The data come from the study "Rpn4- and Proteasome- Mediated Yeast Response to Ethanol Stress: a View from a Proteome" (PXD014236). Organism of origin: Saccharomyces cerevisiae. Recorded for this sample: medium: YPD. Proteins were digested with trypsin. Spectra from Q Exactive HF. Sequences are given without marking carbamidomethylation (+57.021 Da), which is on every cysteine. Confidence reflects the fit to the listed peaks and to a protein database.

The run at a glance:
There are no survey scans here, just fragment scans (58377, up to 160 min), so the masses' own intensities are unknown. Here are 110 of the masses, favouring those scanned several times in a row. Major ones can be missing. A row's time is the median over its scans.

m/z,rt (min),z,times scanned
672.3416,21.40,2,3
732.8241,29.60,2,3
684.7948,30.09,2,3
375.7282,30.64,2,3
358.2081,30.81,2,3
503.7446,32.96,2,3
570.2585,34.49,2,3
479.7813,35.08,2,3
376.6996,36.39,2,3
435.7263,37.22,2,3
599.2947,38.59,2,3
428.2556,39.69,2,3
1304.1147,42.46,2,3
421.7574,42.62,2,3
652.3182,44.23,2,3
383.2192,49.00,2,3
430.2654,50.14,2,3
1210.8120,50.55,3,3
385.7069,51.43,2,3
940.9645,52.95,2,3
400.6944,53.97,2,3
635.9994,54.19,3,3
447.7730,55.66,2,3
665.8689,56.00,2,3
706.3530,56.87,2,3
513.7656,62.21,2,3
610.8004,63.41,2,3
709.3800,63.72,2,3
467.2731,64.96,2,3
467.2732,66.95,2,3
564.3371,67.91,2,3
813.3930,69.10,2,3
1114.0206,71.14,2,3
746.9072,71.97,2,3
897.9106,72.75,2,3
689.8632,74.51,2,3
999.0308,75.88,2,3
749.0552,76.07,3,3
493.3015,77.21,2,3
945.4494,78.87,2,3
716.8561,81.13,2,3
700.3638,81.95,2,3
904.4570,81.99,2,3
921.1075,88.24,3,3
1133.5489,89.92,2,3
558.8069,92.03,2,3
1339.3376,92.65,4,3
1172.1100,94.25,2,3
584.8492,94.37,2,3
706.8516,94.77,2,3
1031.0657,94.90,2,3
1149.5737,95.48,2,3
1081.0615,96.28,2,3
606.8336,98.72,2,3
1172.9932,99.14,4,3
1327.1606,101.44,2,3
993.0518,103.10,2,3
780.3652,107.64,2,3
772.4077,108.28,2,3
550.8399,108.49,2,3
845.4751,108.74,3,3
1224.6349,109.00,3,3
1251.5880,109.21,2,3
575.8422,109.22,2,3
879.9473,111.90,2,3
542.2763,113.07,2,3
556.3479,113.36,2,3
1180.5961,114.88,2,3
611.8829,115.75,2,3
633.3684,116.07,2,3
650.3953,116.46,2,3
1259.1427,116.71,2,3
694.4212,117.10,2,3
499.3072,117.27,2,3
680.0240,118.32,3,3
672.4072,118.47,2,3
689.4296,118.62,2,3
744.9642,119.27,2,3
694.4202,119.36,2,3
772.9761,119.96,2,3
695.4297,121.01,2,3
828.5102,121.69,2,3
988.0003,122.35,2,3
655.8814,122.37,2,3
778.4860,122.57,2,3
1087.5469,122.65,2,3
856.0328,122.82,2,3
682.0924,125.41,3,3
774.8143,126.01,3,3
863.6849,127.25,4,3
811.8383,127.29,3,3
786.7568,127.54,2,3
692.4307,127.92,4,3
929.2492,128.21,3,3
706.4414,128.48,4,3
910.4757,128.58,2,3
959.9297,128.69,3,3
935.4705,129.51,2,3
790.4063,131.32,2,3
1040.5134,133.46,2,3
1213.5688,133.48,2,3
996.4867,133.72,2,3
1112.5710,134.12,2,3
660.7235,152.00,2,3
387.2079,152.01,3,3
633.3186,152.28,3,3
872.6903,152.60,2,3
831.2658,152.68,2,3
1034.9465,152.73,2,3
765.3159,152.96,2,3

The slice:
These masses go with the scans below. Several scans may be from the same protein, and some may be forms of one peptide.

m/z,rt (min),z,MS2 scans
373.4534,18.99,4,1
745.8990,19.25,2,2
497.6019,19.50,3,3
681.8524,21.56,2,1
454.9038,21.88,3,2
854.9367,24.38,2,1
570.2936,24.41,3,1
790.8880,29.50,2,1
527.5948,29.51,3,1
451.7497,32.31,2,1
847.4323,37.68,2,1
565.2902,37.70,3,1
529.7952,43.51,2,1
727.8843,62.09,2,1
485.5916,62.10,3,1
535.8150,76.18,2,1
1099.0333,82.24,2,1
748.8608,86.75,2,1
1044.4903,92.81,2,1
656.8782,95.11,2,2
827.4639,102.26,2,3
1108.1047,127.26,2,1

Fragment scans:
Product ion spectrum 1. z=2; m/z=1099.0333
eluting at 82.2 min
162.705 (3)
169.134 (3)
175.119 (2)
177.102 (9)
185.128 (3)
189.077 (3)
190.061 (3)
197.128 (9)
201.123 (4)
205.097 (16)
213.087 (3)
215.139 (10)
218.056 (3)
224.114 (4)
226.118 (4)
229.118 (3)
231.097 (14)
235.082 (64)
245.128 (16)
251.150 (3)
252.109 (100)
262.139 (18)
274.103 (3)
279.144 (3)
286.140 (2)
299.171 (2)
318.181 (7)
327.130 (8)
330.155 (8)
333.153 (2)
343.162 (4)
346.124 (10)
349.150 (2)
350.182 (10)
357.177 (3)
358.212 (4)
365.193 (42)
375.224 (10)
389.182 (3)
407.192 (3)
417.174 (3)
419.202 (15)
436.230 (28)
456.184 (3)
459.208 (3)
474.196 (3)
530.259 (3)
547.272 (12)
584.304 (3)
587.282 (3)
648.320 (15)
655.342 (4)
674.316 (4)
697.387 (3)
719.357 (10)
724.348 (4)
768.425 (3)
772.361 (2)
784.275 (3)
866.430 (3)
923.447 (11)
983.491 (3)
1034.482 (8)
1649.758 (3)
Suggested sequence: NHIALFDTAYQGFATGDLDK
Chance of being right: 99%
Close rivals: -
Protein: Aspartate aminotransferase, cytoplasmic (AAT2, P23542)
Fragment ions:
b2 252.109
b2-NH3 235.082
b3 365.193
b4 436.230
y2 262.139
int. GF 205.097
y6 648.320
b4-NH3 419.202
y5 547.272
y9 923.447
y3 375.224
y7 719.357
int. GF-CO 177.102
y10-NH3 1034.482
a2 224.114
int. DL-CO 201.123
int. DL 229.118
y8 866.430
int. IA 185.128
int. TGD 274.103
int. HI 251.150
b9 983.491
int. GDL 286.140
int. YQG 349.150
int. QGF 333.153

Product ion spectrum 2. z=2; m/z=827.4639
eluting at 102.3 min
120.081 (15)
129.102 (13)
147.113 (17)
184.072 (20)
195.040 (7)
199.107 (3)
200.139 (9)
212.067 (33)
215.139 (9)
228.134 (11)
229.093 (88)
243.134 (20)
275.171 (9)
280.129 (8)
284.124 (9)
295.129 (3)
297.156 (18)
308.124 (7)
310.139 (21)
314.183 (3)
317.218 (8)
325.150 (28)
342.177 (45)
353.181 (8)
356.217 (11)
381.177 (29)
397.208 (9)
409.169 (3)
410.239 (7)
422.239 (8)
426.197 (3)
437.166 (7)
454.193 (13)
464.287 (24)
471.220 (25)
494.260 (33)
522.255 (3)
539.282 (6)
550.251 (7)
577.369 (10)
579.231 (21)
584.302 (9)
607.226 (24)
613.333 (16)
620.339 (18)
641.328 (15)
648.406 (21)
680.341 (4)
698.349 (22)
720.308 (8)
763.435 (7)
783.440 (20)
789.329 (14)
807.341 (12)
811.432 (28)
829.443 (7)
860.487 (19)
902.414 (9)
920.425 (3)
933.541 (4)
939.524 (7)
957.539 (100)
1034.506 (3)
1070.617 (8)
Suggested sequence: NNIELLPPDALFGIK
Chance of being right: 99%
Close rivals: -
Protein: Aspartate aminotransferase, cytoplasmic (AAT2, P23542)
Fragment ions:
y9 957.539
b2 229.093
b3 342.177
b2-NH3 212.067
int. PPDAL 494.260
int. PPDA 381.177
b3-NH3 325.150
b4 471.220
y4 464.287
int. PPD 310.139
y6 648.406
int. IE 243.134
y8 860.487
y1 147.113
F immonium 120.081
int. PPDALF 641.328
y1-H2O 129.102
b4-NH3 454.193
int. NI 228.134
int. IEL 356.217
y5 577.369
int. PDA 284.124
int. PDAL 397.208
int. NI-CO 200.139
int. IE-CO 215.139
b5 584.302
y3 317.218
y10 1070.617
y9-H2O 939.524
y7 763.435
a3 314.183

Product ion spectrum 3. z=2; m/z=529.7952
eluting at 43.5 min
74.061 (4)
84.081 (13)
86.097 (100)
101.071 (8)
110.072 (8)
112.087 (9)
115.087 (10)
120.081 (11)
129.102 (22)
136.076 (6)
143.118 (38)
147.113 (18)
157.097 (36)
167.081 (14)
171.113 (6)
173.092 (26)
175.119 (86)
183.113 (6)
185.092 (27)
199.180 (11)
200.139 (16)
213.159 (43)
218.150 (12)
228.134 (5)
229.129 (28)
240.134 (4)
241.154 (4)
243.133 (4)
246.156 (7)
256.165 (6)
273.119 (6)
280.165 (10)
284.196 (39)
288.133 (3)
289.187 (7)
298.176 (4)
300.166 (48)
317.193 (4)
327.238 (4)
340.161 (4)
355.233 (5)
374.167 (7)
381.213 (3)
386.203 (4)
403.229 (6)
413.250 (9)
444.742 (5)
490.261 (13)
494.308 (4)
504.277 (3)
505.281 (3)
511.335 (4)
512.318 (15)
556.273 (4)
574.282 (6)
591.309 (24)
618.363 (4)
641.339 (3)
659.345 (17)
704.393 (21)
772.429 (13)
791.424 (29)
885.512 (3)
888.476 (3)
Suggested sequence: GLPSLTSNAAK
Chance of being right: 99%
Close rivals: -
Protein: Aspartate aminotransferase, cytoplasmic (AAT2, P23542)
Fragment ions:
L/I immonium 86.097
a2 143.118
y8 791.424
y6 591.309
y1-H2O 129.102
y7 704.393
y1 147.113
y2-H2O 200.139
K-NH3 immonium 84.081
y5 490.261
y2 218.150
int. LPS-H2O 280.165
int. TSNA 374.167
y3 289.187
y4 403.229
int. SNA 273.119
b2 171.113
y6-NH3 574.282
y9²⁺ 444.742
y4-NH3 386.203
int. LPS 298.176
T immonium 74.061
y9 888.476

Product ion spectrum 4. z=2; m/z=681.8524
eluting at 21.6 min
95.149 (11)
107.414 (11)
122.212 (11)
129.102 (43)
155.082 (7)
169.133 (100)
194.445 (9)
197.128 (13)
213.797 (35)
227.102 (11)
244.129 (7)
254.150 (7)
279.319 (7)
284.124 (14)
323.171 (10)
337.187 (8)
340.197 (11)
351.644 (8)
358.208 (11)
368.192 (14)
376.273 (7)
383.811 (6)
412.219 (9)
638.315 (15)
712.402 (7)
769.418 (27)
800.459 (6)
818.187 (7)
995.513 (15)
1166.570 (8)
Suggested sequence: PVGNPEGPEKPNK
Chance of being right: 99%
Close rivals: -
Protein: Fructose-bisphosphate aldolase (FBA1, P14540)
Fragment ions:
a2 169.133
y1-H2O 129.102
y7 769.418
y9 995.513
int. PEGPEK 638.315
b4 368.192
int. PEG 284.124
b2 197.128
y3 358.208
y3-H2O 340.197
int. PE 227.102
int. GPEK 412.219
y11 1166.570
int. GP 155.082
b3 254.150
y6 712.402
y2-NH3 244.129

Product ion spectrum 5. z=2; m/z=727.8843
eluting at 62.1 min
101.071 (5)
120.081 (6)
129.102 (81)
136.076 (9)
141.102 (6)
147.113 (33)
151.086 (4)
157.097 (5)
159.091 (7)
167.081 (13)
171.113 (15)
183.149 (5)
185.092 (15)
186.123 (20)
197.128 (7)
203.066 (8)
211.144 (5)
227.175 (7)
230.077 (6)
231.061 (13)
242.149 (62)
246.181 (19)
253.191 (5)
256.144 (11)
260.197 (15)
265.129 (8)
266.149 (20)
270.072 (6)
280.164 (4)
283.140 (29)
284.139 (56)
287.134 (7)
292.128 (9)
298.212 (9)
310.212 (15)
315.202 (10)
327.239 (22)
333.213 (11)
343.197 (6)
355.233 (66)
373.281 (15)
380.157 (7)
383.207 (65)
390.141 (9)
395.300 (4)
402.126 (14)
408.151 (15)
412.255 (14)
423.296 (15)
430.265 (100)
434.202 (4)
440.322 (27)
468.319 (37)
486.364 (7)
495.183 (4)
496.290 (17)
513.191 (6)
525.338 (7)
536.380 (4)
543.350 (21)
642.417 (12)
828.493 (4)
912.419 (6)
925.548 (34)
Suggested sequence: DDNGKPWVLPSVK
Chance of being right: 99%
Close rivals: -
Protein: Aspartate aminotransferase, cytoplasmic (AAT2, P23542)
Fragment ions:
y4 430.265
y1-H2O 129.102
int. PWV 383.207
y8 925.548
y1 147.113
y5 543.350
y2 246.181
int. PWVL 496.290
int. VLP 310.212
y4-H2O 412.255
b4 402.126
b2 231.061
y6 642.417
y3 333.213
y3-H2O 315.202
a2 203.066
y5-H2O 525.338
W immonium 159.091
b8 912.419
b5-NH3 513.191
y7 828.493

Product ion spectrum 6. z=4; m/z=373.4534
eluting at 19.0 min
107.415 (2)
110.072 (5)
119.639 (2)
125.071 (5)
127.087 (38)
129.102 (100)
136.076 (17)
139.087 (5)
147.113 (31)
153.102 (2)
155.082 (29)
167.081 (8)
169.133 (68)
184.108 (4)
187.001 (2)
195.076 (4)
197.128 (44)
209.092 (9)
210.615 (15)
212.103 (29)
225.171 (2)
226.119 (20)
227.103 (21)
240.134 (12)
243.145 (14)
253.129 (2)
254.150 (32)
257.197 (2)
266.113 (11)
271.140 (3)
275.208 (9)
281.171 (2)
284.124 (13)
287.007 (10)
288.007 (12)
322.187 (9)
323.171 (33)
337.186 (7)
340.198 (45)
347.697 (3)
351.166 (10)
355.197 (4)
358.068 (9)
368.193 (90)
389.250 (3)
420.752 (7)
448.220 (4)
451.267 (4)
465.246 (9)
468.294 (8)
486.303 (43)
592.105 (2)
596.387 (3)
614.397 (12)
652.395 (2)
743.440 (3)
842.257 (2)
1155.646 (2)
Compared with scan 4, this peptide measures about 128.09 Da heavier. The peaks in common include that scan's b2, b3 and b4. Shifted by that mass: that scan's y3 to 486.303 (y4 here).
Suggested sequence: PVGNPEGPEKPNKK
Chance of being right: 99%
Close rivals: -
Protein: Fructose-bisphosphate aldolase (FBA1, P14540)
Fragment ions:
y1-H2O 129.102
b4 368.193
a2 169.133
a4 340.198
b2 197.128
y4 486.303
int. GP-CO 127.087
b3 254.150
y1 147.113
int. GP 155.082
int. NP 212.103
int. PE 227.103
int. NK 243.145
int. PEG 284.124
y5 614.397
int. PEG-H2O 266.113
b4-NH3 351.166
y2 275.208
b5 465.246
int. PE-H2O 209.092
y4-H2O 468.294
int. PEK-H2O 337.186
y7²⁺ 420.752
b5-NH3 448.220
int. NP-CO 184.108
int. PEK 355.197
y6 743.440
int. VGN 271.140
y3 389.250
y2-H2O 257.197

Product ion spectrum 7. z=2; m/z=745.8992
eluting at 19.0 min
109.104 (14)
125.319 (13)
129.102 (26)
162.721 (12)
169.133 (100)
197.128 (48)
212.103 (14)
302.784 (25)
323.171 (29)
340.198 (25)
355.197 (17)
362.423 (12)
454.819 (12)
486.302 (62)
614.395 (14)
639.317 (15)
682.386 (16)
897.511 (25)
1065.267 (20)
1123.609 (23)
The same neutral mass as scan 6, at another charge and at about the same time. Shared peaks include that scan's b2, y4 and y5.
Suggested sequence: PVGNPEGPEKPNKK
Chance of being right: 90%
Close rivals: -
Protein: Fructose-bisphosphate aldolase (FBA1, P14540)
Fragment ions:
a2 169.133
y4 486.302
b2 197.128
y1-H2O 129.102
y8 897.511
int. KPN 340.198
y10 1123.609
int. PEK 355.197
y5 614.395
int. NP 212.103

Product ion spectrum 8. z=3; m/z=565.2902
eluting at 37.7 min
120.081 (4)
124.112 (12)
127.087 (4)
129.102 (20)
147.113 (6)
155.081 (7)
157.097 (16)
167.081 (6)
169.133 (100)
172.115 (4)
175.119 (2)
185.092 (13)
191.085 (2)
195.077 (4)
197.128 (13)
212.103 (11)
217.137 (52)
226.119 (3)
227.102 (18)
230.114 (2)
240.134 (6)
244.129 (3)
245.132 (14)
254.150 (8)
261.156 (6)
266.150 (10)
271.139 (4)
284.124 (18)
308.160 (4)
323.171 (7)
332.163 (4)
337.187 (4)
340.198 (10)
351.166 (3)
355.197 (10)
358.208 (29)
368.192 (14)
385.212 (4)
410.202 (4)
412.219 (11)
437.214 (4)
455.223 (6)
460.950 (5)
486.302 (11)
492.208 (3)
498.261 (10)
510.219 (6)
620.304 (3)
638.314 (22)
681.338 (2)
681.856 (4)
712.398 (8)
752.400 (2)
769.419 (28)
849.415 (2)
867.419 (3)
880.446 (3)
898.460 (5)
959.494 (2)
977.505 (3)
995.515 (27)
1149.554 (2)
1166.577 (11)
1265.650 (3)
Against scan 4, this peptide measures about 331.16 Da heavier. Recurring here: that scan's y3, y6, y7, y9 and y11.
Suggested sequence: IMSPVGNPEGPEKPNK
Chance of being right: 99%
Close rivals: -
Protein: Fructose-bisphosphate aldolase (FBA1, P14540)
Fragment ions:
a2 217.137
y3 358.208
y7 769.419
y9 995.515
int. PEGPEK 638.314
y1-H2O 129.102
int. PEG 284.124
b2 245.132
int. PVGN 368.192
int. GPEK 412.219
y4 486.302
y11 1166.577
int. PEK 355.197
y9²⁺ 498.261
y3-H2O 340.198
y6 712.398
int. PVG 254.150
int. PEGPE 510.219
y2 261.156
y1 147.113
y8 898.460
y7²⁺ 385.212
int. PEK-H2O 337.187
int. VGN 271.139
y13²⁺ 681.856
b3 332.163
y8-H2O 880.446
y2-NH3 244.129
y12 1265.650
y9-H2O 977.505
b7-H2O 681.338
y7-NH3 752.400
y11-NH3 1149.554

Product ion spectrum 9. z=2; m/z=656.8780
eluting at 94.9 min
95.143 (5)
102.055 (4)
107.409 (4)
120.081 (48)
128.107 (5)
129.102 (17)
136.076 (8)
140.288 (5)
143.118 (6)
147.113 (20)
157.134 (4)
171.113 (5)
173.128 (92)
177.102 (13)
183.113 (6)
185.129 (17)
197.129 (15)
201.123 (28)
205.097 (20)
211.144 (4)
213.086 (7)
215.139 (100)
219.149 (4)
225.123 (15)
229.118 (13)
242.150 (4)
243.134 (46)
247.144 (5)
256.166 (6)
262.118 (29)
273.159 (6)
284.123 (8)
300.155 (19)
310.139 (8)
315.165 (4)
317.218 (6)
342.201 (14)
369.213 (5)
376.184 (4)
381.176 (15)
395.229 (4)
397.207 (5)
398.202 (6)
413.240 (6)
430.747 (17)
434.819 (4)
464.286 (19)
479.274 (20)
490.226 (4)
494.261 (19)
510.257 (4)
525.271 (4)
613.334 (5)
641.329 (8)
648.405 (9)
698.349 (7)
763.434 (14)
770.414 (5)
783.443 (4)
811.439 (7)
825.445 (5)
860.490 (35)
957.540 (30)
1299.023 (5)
Relative to scan 2, this peptide measures about 341.17 Da lighter. Shared peaks include scan 2's y1, y3, y4, y6, y7, y8 and y9. Moved by the same mass: scan 2's b5 to 243.134 (b2 here).
Suggested sequence: ELLPPDALFGIK
Chance of being right: 99%
Close rivals: -
Protein: Aspartate aminotransferase, cytoplasmic (AAT2, P23542)
Fragment ions:
a2 215.139
F immonium 120.081
b2 243.134
y8 860.490
y9 957.540
int. FG 205.097
y1 147.113
y9²⁺ 479.274
y4 464.286
int. DAL 300.155
int. PPDAL 494.261
y1-H2O 129.102
y8²⁺ 430.747
int. AL 185.129
int. PPDA 381.176
b2-H2O 225.123
y7 763.434
int. FG-CO 177.102
y6 648.405
int. PDA 284.123
int. PPD 310.139
int. PPDALF 641.329
int. PD 213.086
int. GI-CO 143.118
y3 317.218
int. GI 171.113
int. PDAL 397.207
a1 102.055
int. AL-CO 157.134
int. LP 211.144

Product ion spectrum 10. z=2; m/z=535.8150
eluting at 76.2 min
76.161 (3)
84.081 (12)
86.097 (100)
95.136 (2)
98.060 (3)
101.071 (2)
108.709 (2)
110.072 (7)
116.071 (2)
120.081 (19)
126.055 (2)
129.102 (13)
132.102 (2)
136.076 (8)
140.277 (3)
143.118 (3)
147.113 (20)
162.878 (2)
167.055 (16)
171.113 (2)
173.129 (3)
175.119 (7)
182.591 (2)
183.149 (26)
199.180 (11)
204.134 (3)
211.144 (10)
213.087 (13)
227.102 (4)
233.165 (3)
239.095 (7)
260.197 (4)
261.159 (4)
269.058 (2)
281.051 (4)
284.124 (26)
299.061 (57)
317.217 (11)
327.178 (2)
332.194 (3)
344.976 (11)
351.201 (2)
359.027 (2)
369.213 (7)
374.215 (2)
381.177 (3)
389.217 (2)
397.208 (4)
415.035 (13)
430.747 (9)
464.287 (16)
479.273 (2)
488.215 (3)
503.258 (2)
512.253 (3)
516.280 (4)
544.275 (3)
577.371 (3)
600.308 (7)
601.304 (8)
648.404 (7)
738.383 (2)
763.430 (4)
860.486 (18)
Against scan 9, the neutral mass is about 242.13 Da lighter. The peaks in common include that scan's y1, y3, y4, y6, y7, y8, y8²⁺ and y9²⁺.
Suggested sequence: LPPDALFGIK
Chance of being right: 99%
Close rivals: -
Protein: Aspartate aminotransferase, cytoplasmic (AAT2, P23542)
Fragment ions:
L/I immonium 86.097
a2 183.149
int. PDA 284.124
y1 147.113
F immonium 120.081
y8 860.486
y4 464.287
int. PD 213.087
y1-H2O 129.102
K-NH3 immonium 84.081
y3 317.217
b2 211.144
y8²⁺ 430.747
y6 648.404
y7 763.430
int. LF 261.159
y2 260.197
int. PDAL 397.208
int. ALF 332.194
y5 577.371
int. LF-CO 233.165
int. GI-CO 143.118
int. PPDA 381.177
int. PDALF 544.275
int. ALFG 389.217
y9²⁺ 479.273
int. GI 171.113

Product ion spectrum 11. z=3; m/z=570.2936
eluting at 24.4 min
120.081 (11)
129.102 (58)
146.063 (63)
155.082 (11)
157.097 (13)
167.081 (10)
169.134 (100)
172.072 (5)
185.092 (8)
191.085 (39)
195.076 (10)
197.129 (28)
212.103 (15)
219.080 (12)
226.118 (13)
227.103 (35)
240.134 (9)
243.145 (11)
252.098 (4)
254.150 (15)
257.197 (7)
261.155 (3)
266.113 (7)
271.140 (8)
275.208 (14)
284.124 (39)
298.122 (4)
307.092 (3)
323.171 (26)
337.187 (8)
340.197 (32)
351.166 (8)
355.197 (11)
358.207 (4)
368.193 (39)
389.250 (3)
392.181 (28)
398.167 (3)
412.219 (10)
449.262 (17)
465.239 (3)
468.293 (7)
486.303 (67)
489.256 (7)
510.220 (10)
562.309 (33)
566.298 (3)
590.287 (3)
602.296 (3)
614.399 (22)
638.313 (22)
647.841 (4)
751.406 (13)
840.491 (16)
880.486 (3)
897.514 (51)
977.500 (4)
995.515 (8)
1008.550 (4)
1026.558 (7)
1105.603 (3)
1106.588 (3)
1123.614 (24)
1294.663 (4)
Relative to scan 6, this peptide measures about 218.07 Da heavier. Shared peaks include scan 6's y2, y3, y4 and y5.
Suggested sequence: MSPVGNPEGPEKPNKK
Chance of being right: 99%
Close rivals: -
Protein: Fructose-bisphosphate aldolase (FBA1, P14540)
Fragment ions:
y4 486.303
y1-H2O 129.102
y8 897.514
a2 191.085
int. PVGN 368.193
int. PEG 284.124
y10²⁺ 562.309
int. KPN 340.197
y10 1123.614
int. PEGPEK 638.313
y5 614.399
y8²⁺ 449.262
y7 840.491
int. PVG 254.150
y2 275.208
b2 219.080
int. PEK 355.197
int. GPEK 412.219
int. PEGPE 510.220
int. PEK-H2O 337.187
int. VGN 271.140
y2-H2O 257.197
y4-H2O 468.293
y9 1026.558
int. PEG-H2O 266.113
y12 1294.663
y9-H2O 1008.550
b3-H2O 298.122
y12²⁺ 647.841
y3 389.250
y10-NH3 1106.588
y10-H2O 1105.603
y8-NH3 880.486
int. GNPE 398.167

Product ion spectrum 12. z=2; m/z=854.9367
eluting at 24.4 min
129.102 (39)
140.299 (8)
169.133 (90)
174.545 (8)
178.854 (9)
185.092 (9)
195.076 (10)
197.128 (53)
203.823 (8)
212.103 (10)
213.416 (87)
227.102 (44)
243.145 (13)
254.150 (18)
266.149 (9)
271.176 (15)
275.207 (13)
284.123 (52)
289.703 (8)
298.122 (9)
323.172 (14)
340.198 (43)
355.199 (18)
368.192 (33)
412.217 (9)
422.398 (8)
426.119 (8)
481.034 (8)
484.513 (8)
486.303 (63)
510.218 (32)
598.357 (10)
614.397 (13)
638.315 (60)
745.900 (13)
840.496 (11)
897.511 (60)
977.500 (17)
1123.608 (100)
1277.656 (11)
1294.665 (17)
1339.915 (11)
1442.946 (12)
Same neutral mass as scan 11, at another charge and at about the same time. Shared peaks include scan 11's y2, y4, y5, y7, y8, y10 and y12.
Suggested sequence: MSPVGNPEGPEKPNKK
Chance of being right: 99%
Close rivals: -
Protein: Fructose-bisphosphate aldolase (FBA1, P14540)
Fragment ions:
y10 1123.608
y4 486.303
int. PEGPEK 638.315
y8 897.511
int. PEG 284.123
int. KPN 340.198
y1-H2O 129.102
int. PVGN 368.192
int. PEGPE 510.218
int. PVG 254.150
int. PEK 355.199
y12 1294.665
y5 614.397
y2 275.207
y14²⁺ 745.900
y7 840.496
y12-NH3 1277.656
int. GPEK 412.217
b3-H2O 298.122

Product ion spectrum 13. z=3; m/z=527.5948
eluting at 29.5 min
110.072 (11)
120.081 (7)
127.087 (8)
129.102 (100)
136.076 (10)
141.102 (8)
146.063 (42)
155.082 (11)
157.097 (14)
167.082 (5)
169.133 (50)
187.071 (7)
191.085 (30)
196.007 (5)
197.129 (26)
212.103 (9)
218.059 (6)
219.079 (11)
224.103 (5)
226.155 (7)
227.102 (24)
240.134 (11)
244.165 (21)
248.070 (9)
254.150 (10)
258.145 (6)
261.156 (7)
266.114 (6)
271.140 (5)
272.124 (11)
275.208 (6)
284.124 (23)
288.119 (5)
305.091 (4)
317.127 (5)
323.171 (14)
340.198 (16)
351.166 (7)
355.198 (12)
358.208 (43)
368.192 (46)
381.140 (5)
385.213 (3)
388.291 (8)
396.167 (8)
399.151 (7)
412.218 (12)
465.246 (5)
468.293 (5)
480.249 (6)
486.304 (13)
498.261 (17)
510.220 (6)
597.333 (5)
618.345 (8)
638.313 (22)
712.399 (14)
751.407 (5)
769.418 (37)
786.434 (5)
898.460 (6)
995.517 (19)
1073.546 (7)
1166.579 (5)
Compared with scan 8, the neutral mass is about 113.09 Da lighter. Recurring here: that scan's y4, y6, y7, y7²⁺, y8, y9, y9²⁺ and y11. Shifted by that mass: scan 8's b3 to 219.079 (b2 here).
Suggested sequence: MSPVGNPEGPEKPNK
Chance of being right: 99%
Close rivals: -
Protein: Fructose-bisphosphate aldolase (FBA1, P14540)
Fragment ions:
y1-H2O 129.102
int. PVGN 368.192
y3 358.208
y7 769.418
a2 191.085
int. PEG 284.124
int. PEGPEK 638.313
y9 995.517
y9²⁺ 498.261
y3-H2O 340.198
y6 712.399
y4 486.304
int. PEK 355.198
int. GPEK 412.218
b2 219.079
int. PVG 254.150
y2 261.156
int. PEGPE 510.220
int. PEG-H2O 266.114
y8 898.460
y7-H2O 751.407
y4-H2O 468.293
int. PVGNP 465.246
y5-H2O 597.333
int. VGN 271.140
y11 1166.579
y7²⁺ 385.213

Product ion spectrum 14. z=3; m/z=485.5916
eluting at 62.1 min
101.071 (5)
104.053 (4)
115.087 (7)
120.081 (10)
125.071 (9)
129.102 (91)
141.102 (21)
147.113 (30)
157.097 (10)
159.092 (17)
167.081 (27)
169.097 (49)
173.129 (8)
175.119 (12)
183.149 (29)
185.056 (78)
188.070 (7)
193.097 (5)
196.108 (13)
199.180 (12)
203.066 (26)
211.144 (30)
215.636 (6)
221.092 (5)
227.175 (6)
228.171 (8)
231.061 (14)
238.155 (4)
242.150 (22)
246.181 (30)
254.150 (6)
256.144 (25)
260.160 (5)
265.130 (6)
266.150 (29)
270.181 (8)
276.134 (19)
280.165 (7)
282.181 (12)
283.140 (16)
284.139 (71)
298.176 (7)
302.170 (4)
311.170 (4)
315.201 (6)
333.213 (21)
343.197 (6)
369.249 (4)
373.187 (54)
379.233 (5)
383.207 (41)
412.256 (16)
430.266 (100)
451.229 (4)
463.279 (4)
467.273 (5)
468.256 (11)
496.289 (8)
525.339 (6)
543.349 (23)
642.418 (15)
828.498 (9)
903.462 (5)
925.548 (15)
Same neutral mass as scan 5, in a different charge state and at about the same time. Recurring here: that scan's y1, y2, y3, y4, y5, y6, y7 and y8.
Suggested sequence: DDNGKPWVLPSVK
Chance of being right: 99%
Close rivals: -
Protein: Aspartate aminotransferase, cytoplasmic (AAT2, P23542)
Fragment ions:
y4 430.266
y1-H2O 129.102
int. PWV 383.207
y2 246.181
y1 147.113
a2 203.066
y5 543.349
y3 333.213
W immonium 159.092
y4-H2O 412.256
y8 925.548
y6 642.418
b2 231.061
y7 828.498
int. PWVL 496.289
y2-H2O 228.171
int. LPS-H2O 280.165
int. LPS 298.176
y5-H2O 525.339
y4²⁺ 215.636
y3-H2O 315.201
y8²⁺ 463.279

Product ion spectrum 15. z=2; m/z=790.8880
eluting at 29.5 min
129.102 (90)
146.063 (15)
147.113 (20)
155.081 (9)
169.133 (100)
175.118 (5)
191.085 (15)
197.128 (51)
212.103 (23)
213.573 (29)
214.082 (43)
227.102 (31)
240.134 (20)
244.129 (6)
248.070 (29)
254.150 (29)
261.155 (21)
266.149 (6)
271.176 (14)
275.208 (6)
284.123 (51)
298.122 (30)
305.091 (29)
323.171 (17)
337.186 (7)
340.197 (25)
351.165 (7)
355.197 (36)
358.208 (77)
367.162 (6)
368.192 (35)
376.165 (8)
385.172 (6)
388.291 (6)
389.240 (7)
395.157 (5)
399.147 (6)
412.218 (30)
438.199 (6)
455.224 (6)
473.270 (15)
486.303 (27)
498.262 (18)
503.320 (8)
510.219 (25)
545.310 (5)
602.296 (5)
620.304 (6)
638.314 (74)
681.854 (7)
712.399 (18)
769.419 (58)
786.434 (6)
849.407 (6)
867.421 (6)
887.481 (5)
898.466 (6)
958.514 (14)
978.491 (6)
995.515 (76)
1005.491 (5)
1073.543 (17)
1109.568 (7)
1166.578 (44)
The same neutral mass as scan 13, at another charge and at about the same time. Recurring here: scan 13's y3, y4, y6, y7, y8, y9, y9²⁺ and y11.
Suggested sequence: MSPVGNPEGPEKPNK
Chance of being right: 99%
Close rivals: -
Protein: Fructose-bisphosphate aldolase (FBA1, P14540)
Fragment ions:
y1-H2O 129.102
y3 358.208
y9 995.515
int. PEGPEK 638.314
y7 769.419
int. PEG 284.123
y11 1166.578
int. PEK 355.197
int. PVGN 368.192
int. GPEK 412.218
b3-H2O 298.122
int. PVG 254.150
y4 486.303
y3-H2O 340.197
int. PEGPE 510.219
y2 261.155
y1 147.113
y9²⁺ 498.262
y6 712.399
a2 191.085
int. PEK-H2O 337.186
y13²⁺ 681.854
y10 1109.568
y9-NH3 978.491
y8 898.466
y2-NH3 244.129

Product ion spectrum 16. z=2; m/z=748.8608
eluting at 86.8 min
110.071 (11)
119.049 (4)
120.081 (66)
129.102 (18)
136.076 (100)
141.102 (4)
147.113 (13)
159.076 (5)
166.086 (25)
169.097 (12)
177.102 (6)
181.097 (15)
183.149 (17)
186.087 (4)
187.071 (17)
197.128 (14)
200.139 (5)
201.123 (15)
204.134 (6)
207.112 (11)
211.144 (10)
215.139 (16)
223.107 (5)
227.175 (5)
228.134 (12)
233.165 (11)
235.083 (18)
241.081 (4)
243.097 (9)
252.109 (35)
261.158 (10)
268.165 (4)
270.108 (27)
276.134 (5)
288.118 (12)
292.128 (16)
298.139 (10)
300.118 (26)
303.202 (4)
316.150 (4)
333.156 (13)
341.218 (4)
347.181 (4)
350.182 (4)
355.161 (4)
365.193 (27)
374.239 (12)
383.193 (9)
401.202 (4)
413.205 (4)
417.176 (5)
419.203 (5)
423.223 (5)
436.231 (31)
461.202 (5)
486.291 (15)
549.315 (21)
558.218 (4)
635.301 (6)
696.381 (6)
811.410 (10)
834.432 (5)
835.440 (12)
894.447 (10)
Relative to scan 1, the neutral mass is about 700.34 Da lighter. Recurring here: scan 1's b2, b3 and b4. Shifted by that mass: scan 1's y8 to 166.086 (y1 here), y9 to 223.107 (y2 here).
Suggested sequence: NHIALFDTAYQGF
Chance of being right: 99%
Close rivals: -
Protein: Aspartate aminotransferase, cytoplasmic (AAT2, P23542)
Fragment ions:
Y immonium 136.076
F immonium 120.081
b2 252.109
b4 436.231
int. DTA-H2O 270.108
b3 365.193
y1 166.086
b5 549.315
b2-NH3 235.083
int. YQ 292.128
y3-H2O 333.156
int. DTA 288.118
H immonium 110.071
int. LF-CO 233.165
b8-H2O 894.447
int. LF 261.158
b7 811.410
b6 696.381
y2 223.107
b4-NH3 419.203
b3-H2O 347.181
int. QG 186.087

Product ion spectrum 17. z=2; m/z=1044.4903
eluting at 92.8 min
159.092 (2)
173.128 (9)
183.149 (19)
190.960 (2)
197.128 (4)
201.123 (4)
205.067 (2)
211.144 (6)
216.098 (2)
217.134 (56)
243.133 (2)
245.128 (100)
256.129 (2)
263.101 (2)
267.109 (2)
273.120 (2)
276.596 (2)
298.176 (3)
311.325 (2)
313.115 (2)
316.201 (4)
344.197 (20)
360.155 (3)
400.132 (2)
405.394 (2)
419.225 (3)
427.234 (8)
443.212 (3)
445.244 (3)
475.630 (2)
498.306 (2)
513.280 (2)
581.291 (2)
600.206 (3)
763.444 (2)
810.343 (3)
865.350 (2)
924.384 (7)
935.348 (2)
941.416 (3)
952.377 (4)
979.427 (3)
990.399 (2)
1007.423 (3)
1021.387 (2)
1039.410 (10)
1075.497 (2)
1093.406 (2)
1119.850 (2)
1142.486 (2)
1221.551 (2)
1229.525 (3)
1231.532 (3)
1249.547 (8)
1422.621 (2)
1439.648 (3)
Suggested sequence: no reliable match

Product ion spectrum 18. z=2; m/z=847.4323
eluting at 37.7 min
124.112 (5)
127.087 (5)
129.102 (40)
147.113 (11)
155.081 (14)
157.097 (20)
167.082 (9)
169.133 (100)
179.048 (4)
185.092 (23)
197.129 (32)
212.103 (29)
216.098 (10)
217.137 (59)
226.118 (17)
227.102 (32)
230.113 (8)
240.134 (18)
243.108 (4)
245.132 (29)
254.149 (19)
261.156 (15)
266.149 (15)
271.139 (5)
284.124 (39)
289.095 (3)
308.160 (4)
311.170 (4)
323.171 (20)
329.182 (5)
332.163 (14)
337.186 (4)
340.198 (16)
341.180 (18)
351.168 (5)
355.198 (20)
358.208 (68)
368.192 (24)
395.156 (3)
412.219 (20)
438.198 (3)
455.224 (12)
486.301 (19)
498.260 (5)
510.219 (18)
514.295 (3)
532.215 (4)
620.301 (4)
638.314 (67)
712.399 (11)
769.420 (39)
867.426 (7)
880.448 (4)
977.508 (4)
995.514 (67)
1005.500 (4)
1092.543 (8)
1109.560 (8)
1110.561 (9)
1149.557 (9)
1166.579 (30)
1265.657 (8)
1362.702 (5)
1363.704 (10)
Same neutral mass as scan 8, in a different charge state and at about the same time. The peaks in common include scan 8's y3, y4, y6, y7, y9, y9²⁺, y11 and y12.
Suggested sequence: IMSPVGNPEGPEKPNK
Chance of being right: 99%
Close rivals: -
Protein: Fructose-bisphosphate aldolase (FBA1, P14540)
Fragment ions:
y3 358.208
y9 995.514
int. PEGPEK 638.314
a2 217.137
y1-H2O 129.102
y7 769.420
int. PEG 284.124
y11 1166.579
b2 245.132
int. PVGN 368.192
int. GPEK 412.219
int. PEK 355.198
y4 486.301
int. PVG 254.149
y3-NH3 341.180
int. PEGPE 510.219
y3-H2O 340.198
y2 261.156
b3 332.163
y1 147.113
y6 712.399
y11-NH3 1149.557
y10 M+1 1110.561
y12 1265.657
y10 1109.560
y13 1362.702
y9²⁺ 498.260
int. VGN 271.139
y9-H2O 977.508
int. PEK-H2O 337.186
y8-H2O 880.448

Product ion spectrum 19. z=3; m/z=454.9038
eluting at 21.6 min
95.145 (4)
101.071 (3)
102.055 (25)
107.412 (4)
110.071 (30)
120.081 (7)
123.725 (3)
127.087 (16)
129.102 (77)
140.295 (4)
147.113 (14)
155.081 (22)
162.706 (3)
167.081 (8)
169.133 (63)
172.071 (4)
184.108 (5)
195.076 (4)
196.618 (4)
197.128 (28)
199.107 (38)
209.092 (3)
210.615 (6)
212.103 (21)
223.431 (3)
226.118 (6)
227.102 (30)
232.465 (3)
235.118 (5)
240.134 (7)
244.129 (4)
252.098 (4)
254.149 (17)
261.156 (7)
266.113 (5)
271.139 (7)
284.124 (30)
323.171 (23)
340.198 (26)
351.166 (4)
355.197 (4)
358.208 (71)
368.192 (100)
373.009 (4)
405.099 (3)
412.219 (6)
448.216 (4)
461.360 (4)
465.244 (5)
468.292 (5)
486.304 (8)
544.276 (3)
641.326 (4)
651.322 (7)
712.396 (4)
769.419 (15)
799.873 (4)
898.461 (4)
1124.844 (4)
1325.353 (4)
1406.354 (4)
Same neutral mass as scan 4, at another charge and at about the same time. The peaks in common include that scan's b2, b3, b4, y3, y6 and y7.
Suggested sequence: PVGNPEGPEKPNK
Chance of being right: 99%
Close rivals: -
Protein: Fructose-bisphosphate aldolase (FBA1, P14540)
Fragment ions:
b4 368.192
y1-H2O 129.102
y3 358.208
a2 169.133
int. PE-CO 199.107
int. PEG 284.124
int. PE 227.102
b2 197.128
y3-H2O 340.198
E immonium 102.055
int. GP 155.081
int. NP 212.103
b3 254.149
int. GP-CO 127.087
y7 769.419
y1 147.113
y4 486.304
int. VGN 271.139
y2 261.156
int. GPEK 412.219
y4-H2O 468.292
int. PEG-H2O 266.113
int. NP-CO 184.108
b5 465.244
y8 898.461
b4-NH3 351.166
int. PEK 355.197
y2-NH3 244.129
y6 712.396
int. GN 172.071
b5-NH3 448.216
int. PE-H2O 209.092

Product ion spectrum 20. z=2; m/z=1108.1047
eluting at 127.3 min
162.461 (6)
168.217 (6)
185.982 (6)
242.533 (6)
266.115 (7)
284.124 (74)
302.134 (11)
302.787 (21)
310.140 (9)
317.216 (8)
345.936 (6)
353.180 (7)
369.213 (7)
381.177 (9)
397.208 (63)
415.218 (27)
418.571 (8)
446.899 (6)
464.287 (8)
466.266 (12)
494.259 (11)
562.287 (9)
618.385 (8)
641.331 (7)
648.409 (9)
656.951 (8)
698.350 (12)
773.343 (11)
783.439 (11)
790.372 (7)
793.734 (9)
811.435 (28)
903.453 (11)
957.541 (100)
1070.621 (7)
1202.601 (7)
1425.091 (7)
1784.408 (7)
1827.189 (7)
Compared with scan 2, this peptide measures about 561.28 Da heavier. Recurring here: scan 2's y3, y4, y6, y9 and y10. Shifted by that mass: scan 2's b2 to 790.372 (b7 here), b3 to 903.453 (b8 here).
Suggested sequence: [Acetyl]-SATLFNNIELLPPDALFGIK
Chance of being right: 99%
Close rivals: -
Protein: Aspartate aminotransferase, cytoplasmic (AAT2, P23542)
Fragment ions:
y9 957.541
b3-H2O 284.124
b4-H2O 397.208
b4 415.218
b8 903.453
int. PPDAL 494.259
b3 302.134
b7-NH3 773.343
y6 648.409
b5 562.287
int. PPDA 381.177
int. PPD 310.140
y4 464.287
y3 317.216
b7 790.372
int. PPDALF 641.331
y10 1070.621

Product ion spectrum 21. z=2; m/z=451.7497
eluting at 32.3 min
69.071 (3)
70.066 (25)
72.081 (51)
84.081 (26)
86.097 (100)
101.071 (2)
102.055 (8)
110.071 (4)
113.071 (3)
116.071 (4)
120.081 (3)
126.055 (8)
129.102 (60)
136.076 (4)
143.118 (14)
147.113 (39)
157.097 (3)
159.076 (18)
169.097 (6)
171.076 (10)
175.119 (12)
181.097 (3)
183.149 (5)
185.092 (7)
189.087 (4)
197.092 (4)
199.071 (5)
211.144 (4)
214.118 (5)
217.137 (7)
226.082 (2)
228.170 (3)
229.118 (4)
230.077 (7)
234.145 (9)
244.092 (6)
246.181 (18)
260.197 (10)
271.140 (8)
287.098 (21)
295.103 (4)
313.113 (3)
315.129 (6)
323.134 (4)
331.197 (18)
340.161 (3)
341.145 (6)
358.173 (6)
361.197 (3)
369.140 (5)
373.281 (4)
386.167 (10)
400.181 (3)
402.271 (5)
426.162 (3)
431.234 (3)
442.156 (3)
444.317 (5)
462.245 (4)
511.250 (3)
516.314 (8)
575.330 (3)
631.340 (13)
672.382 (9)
Suggested sequence: TGIDNGVVK
Chance of being right: 99%
Close rivals: -
Protein: Fructose-bisphosphate aldolase (FBA1, P14540)
Fragment ions:
L/I immonium 86.097
y1-H2O 129.102
V immonium 72.081
y1 147.113
K-NH3 immonium 84.081
int. DNG 287.098
b2 159.076
y2 246.181
y6 631.340
int. DNGV 386.167
int. NGV 271.140
y5 516.314
y4 402.271
y2-H2O 228.170
int. GIDN 400.181

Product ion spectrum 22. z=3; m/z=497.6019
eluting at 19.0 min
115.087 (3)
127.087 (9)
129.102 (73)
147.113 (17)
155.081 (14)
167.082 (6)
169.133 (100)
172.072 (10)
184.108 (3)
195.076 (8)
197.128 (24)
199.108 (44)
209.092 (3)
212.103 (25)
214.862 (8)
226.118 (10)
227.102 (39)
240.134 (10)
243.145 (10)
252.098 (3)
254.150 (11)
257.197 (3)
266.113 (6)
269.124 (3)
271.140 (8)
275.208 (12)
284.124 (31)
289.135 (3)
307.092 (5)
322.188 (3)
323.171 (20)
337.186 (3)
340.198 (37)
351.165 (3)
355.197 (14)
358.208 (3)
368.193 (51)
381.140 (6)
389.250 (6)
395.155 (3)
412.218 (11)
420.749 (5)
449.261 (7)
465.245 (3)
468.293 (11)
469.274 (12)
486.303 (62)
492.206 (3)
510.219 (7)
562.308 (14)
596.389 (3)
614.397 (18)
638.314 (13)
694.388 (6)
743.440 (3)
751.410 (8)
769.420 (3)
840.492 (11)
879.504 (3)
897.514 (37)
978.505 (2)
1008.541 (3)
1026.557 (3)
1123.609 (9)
Same neutral mass as scan 7, in a different charge state and at about the same time. Shared peaks include that scan's b2, y4, y5, y8 and y10.
Suggested sequence: PVGNPEGPEKPNKK
Chance of being right: 99%
Close rivals: -
Protein: Fructose-bisphosphate aldolase (FBA1, P14540)
Fragment ions:
a2 169.133
y1-H2O 129.102
y4 486.303
b4 368.193
int. PE-CO 199.108
int. PE 227.102
y8 897.514
a4 340.198
int. PEG 284.124
int. NP 212.103
b2 197.128
y5 614.397
y1 147.113
int. GP 155.081
y10²⁺ 562.308
int. PEK 355.197
int. PEGPEK 638.314
y4-NH3 469.274
y2 275.208
y7 840.492
y4-H2O 468.293
b3 254.150
int. GPEK 412.218
int. NK 243.145
int. GN 172.072
int. GP-CO 127.087
y10 1123.609
int. VGN 271.140
int. PEGPE 510.219
y8²⁺ 449.261
y3 389.250
int. PEG-H2O 266.113
int. PEKPNK 694.388
y7²⁺ 420.749
y9 1026.557
y2-H2O 257.197
b5 465.245
y9-H2O 1008.541
y8-H2O 879.504
int. PE-H2O 209.092
int. PEK-H2O 337.186
int. GNP 269.124
y6 743.440
b4-NH3 351.165
int. NP-CO 184.108

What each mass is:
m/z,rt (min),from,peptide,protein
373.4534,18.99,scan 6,PVGNPEGPEKPNKK,FBA1
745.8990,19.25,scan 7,PVGNPEGPEKPNKK,FBA1
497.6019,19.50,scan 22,PVGNPEGPEKPNKK,FBA1
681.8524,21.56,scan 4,PVGNPEGPEKPNK,FBA1
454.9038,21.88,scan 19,PVGNPEGPEKPNK,FBA1
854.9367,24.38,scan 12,MSPVGNPEGPEKPNKK,FBA1
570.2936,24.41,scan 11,MSPVGNPEGPEKPNKK,FBA1
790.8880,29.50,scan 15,MSPVGNPEGPEKPNK,FBA1
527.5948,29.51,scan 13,MSPVGNPEGPEKPNK,FBA1
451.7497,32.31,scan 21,TGIDNGVVK,FBA1
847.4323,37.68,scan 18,IMSPVGNPEGPEKPNK,FBA1
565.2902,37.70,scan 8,IMSPVGNPEGPEKPNK,FBA1
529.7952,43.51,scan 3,GLPSLTSNAAK,AAT2
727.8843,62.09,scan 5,DDNGKPWVLPSVK,AAT2
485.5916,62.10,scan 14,DDNGKPWVLPSVK,AAT2
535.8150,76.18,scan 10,LPPDALFGIK,AAT2
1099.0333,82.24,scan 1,NHIALFDTAYQGFATGDLDK,AAT2
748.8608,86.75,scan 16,NHIALFDTAYQGF,AAT2
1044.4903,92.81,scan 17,unassigned,-
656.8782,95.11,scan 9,ELLPPDALFGIK,AAT2
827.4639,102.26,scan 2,NNIELLPPDALFGIK,AAT2
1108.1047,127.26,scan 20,[Acetyl]-SATLFNNIELLPPDALFGIK,AAT2

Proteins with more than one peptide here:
- Scans 1, 2, 3, 5, 9, 10, 14, 16 and 20: 8 peptides of Aspartate aminotransferase, cytoplasmic (AAT2, P23542). These scans cover residues 2-21, 42-54, 75-85 and 210-229 of its 418 residues.
- Scans 4, 6, 7, 8, 11, 12, 13, 15, 18, 19, 21 and 22: 6 peptides of Fructose-bisphosphate aldolase (FBA1, P14540). These scans cover residues 277-285 and 311-327 of its 359 residues.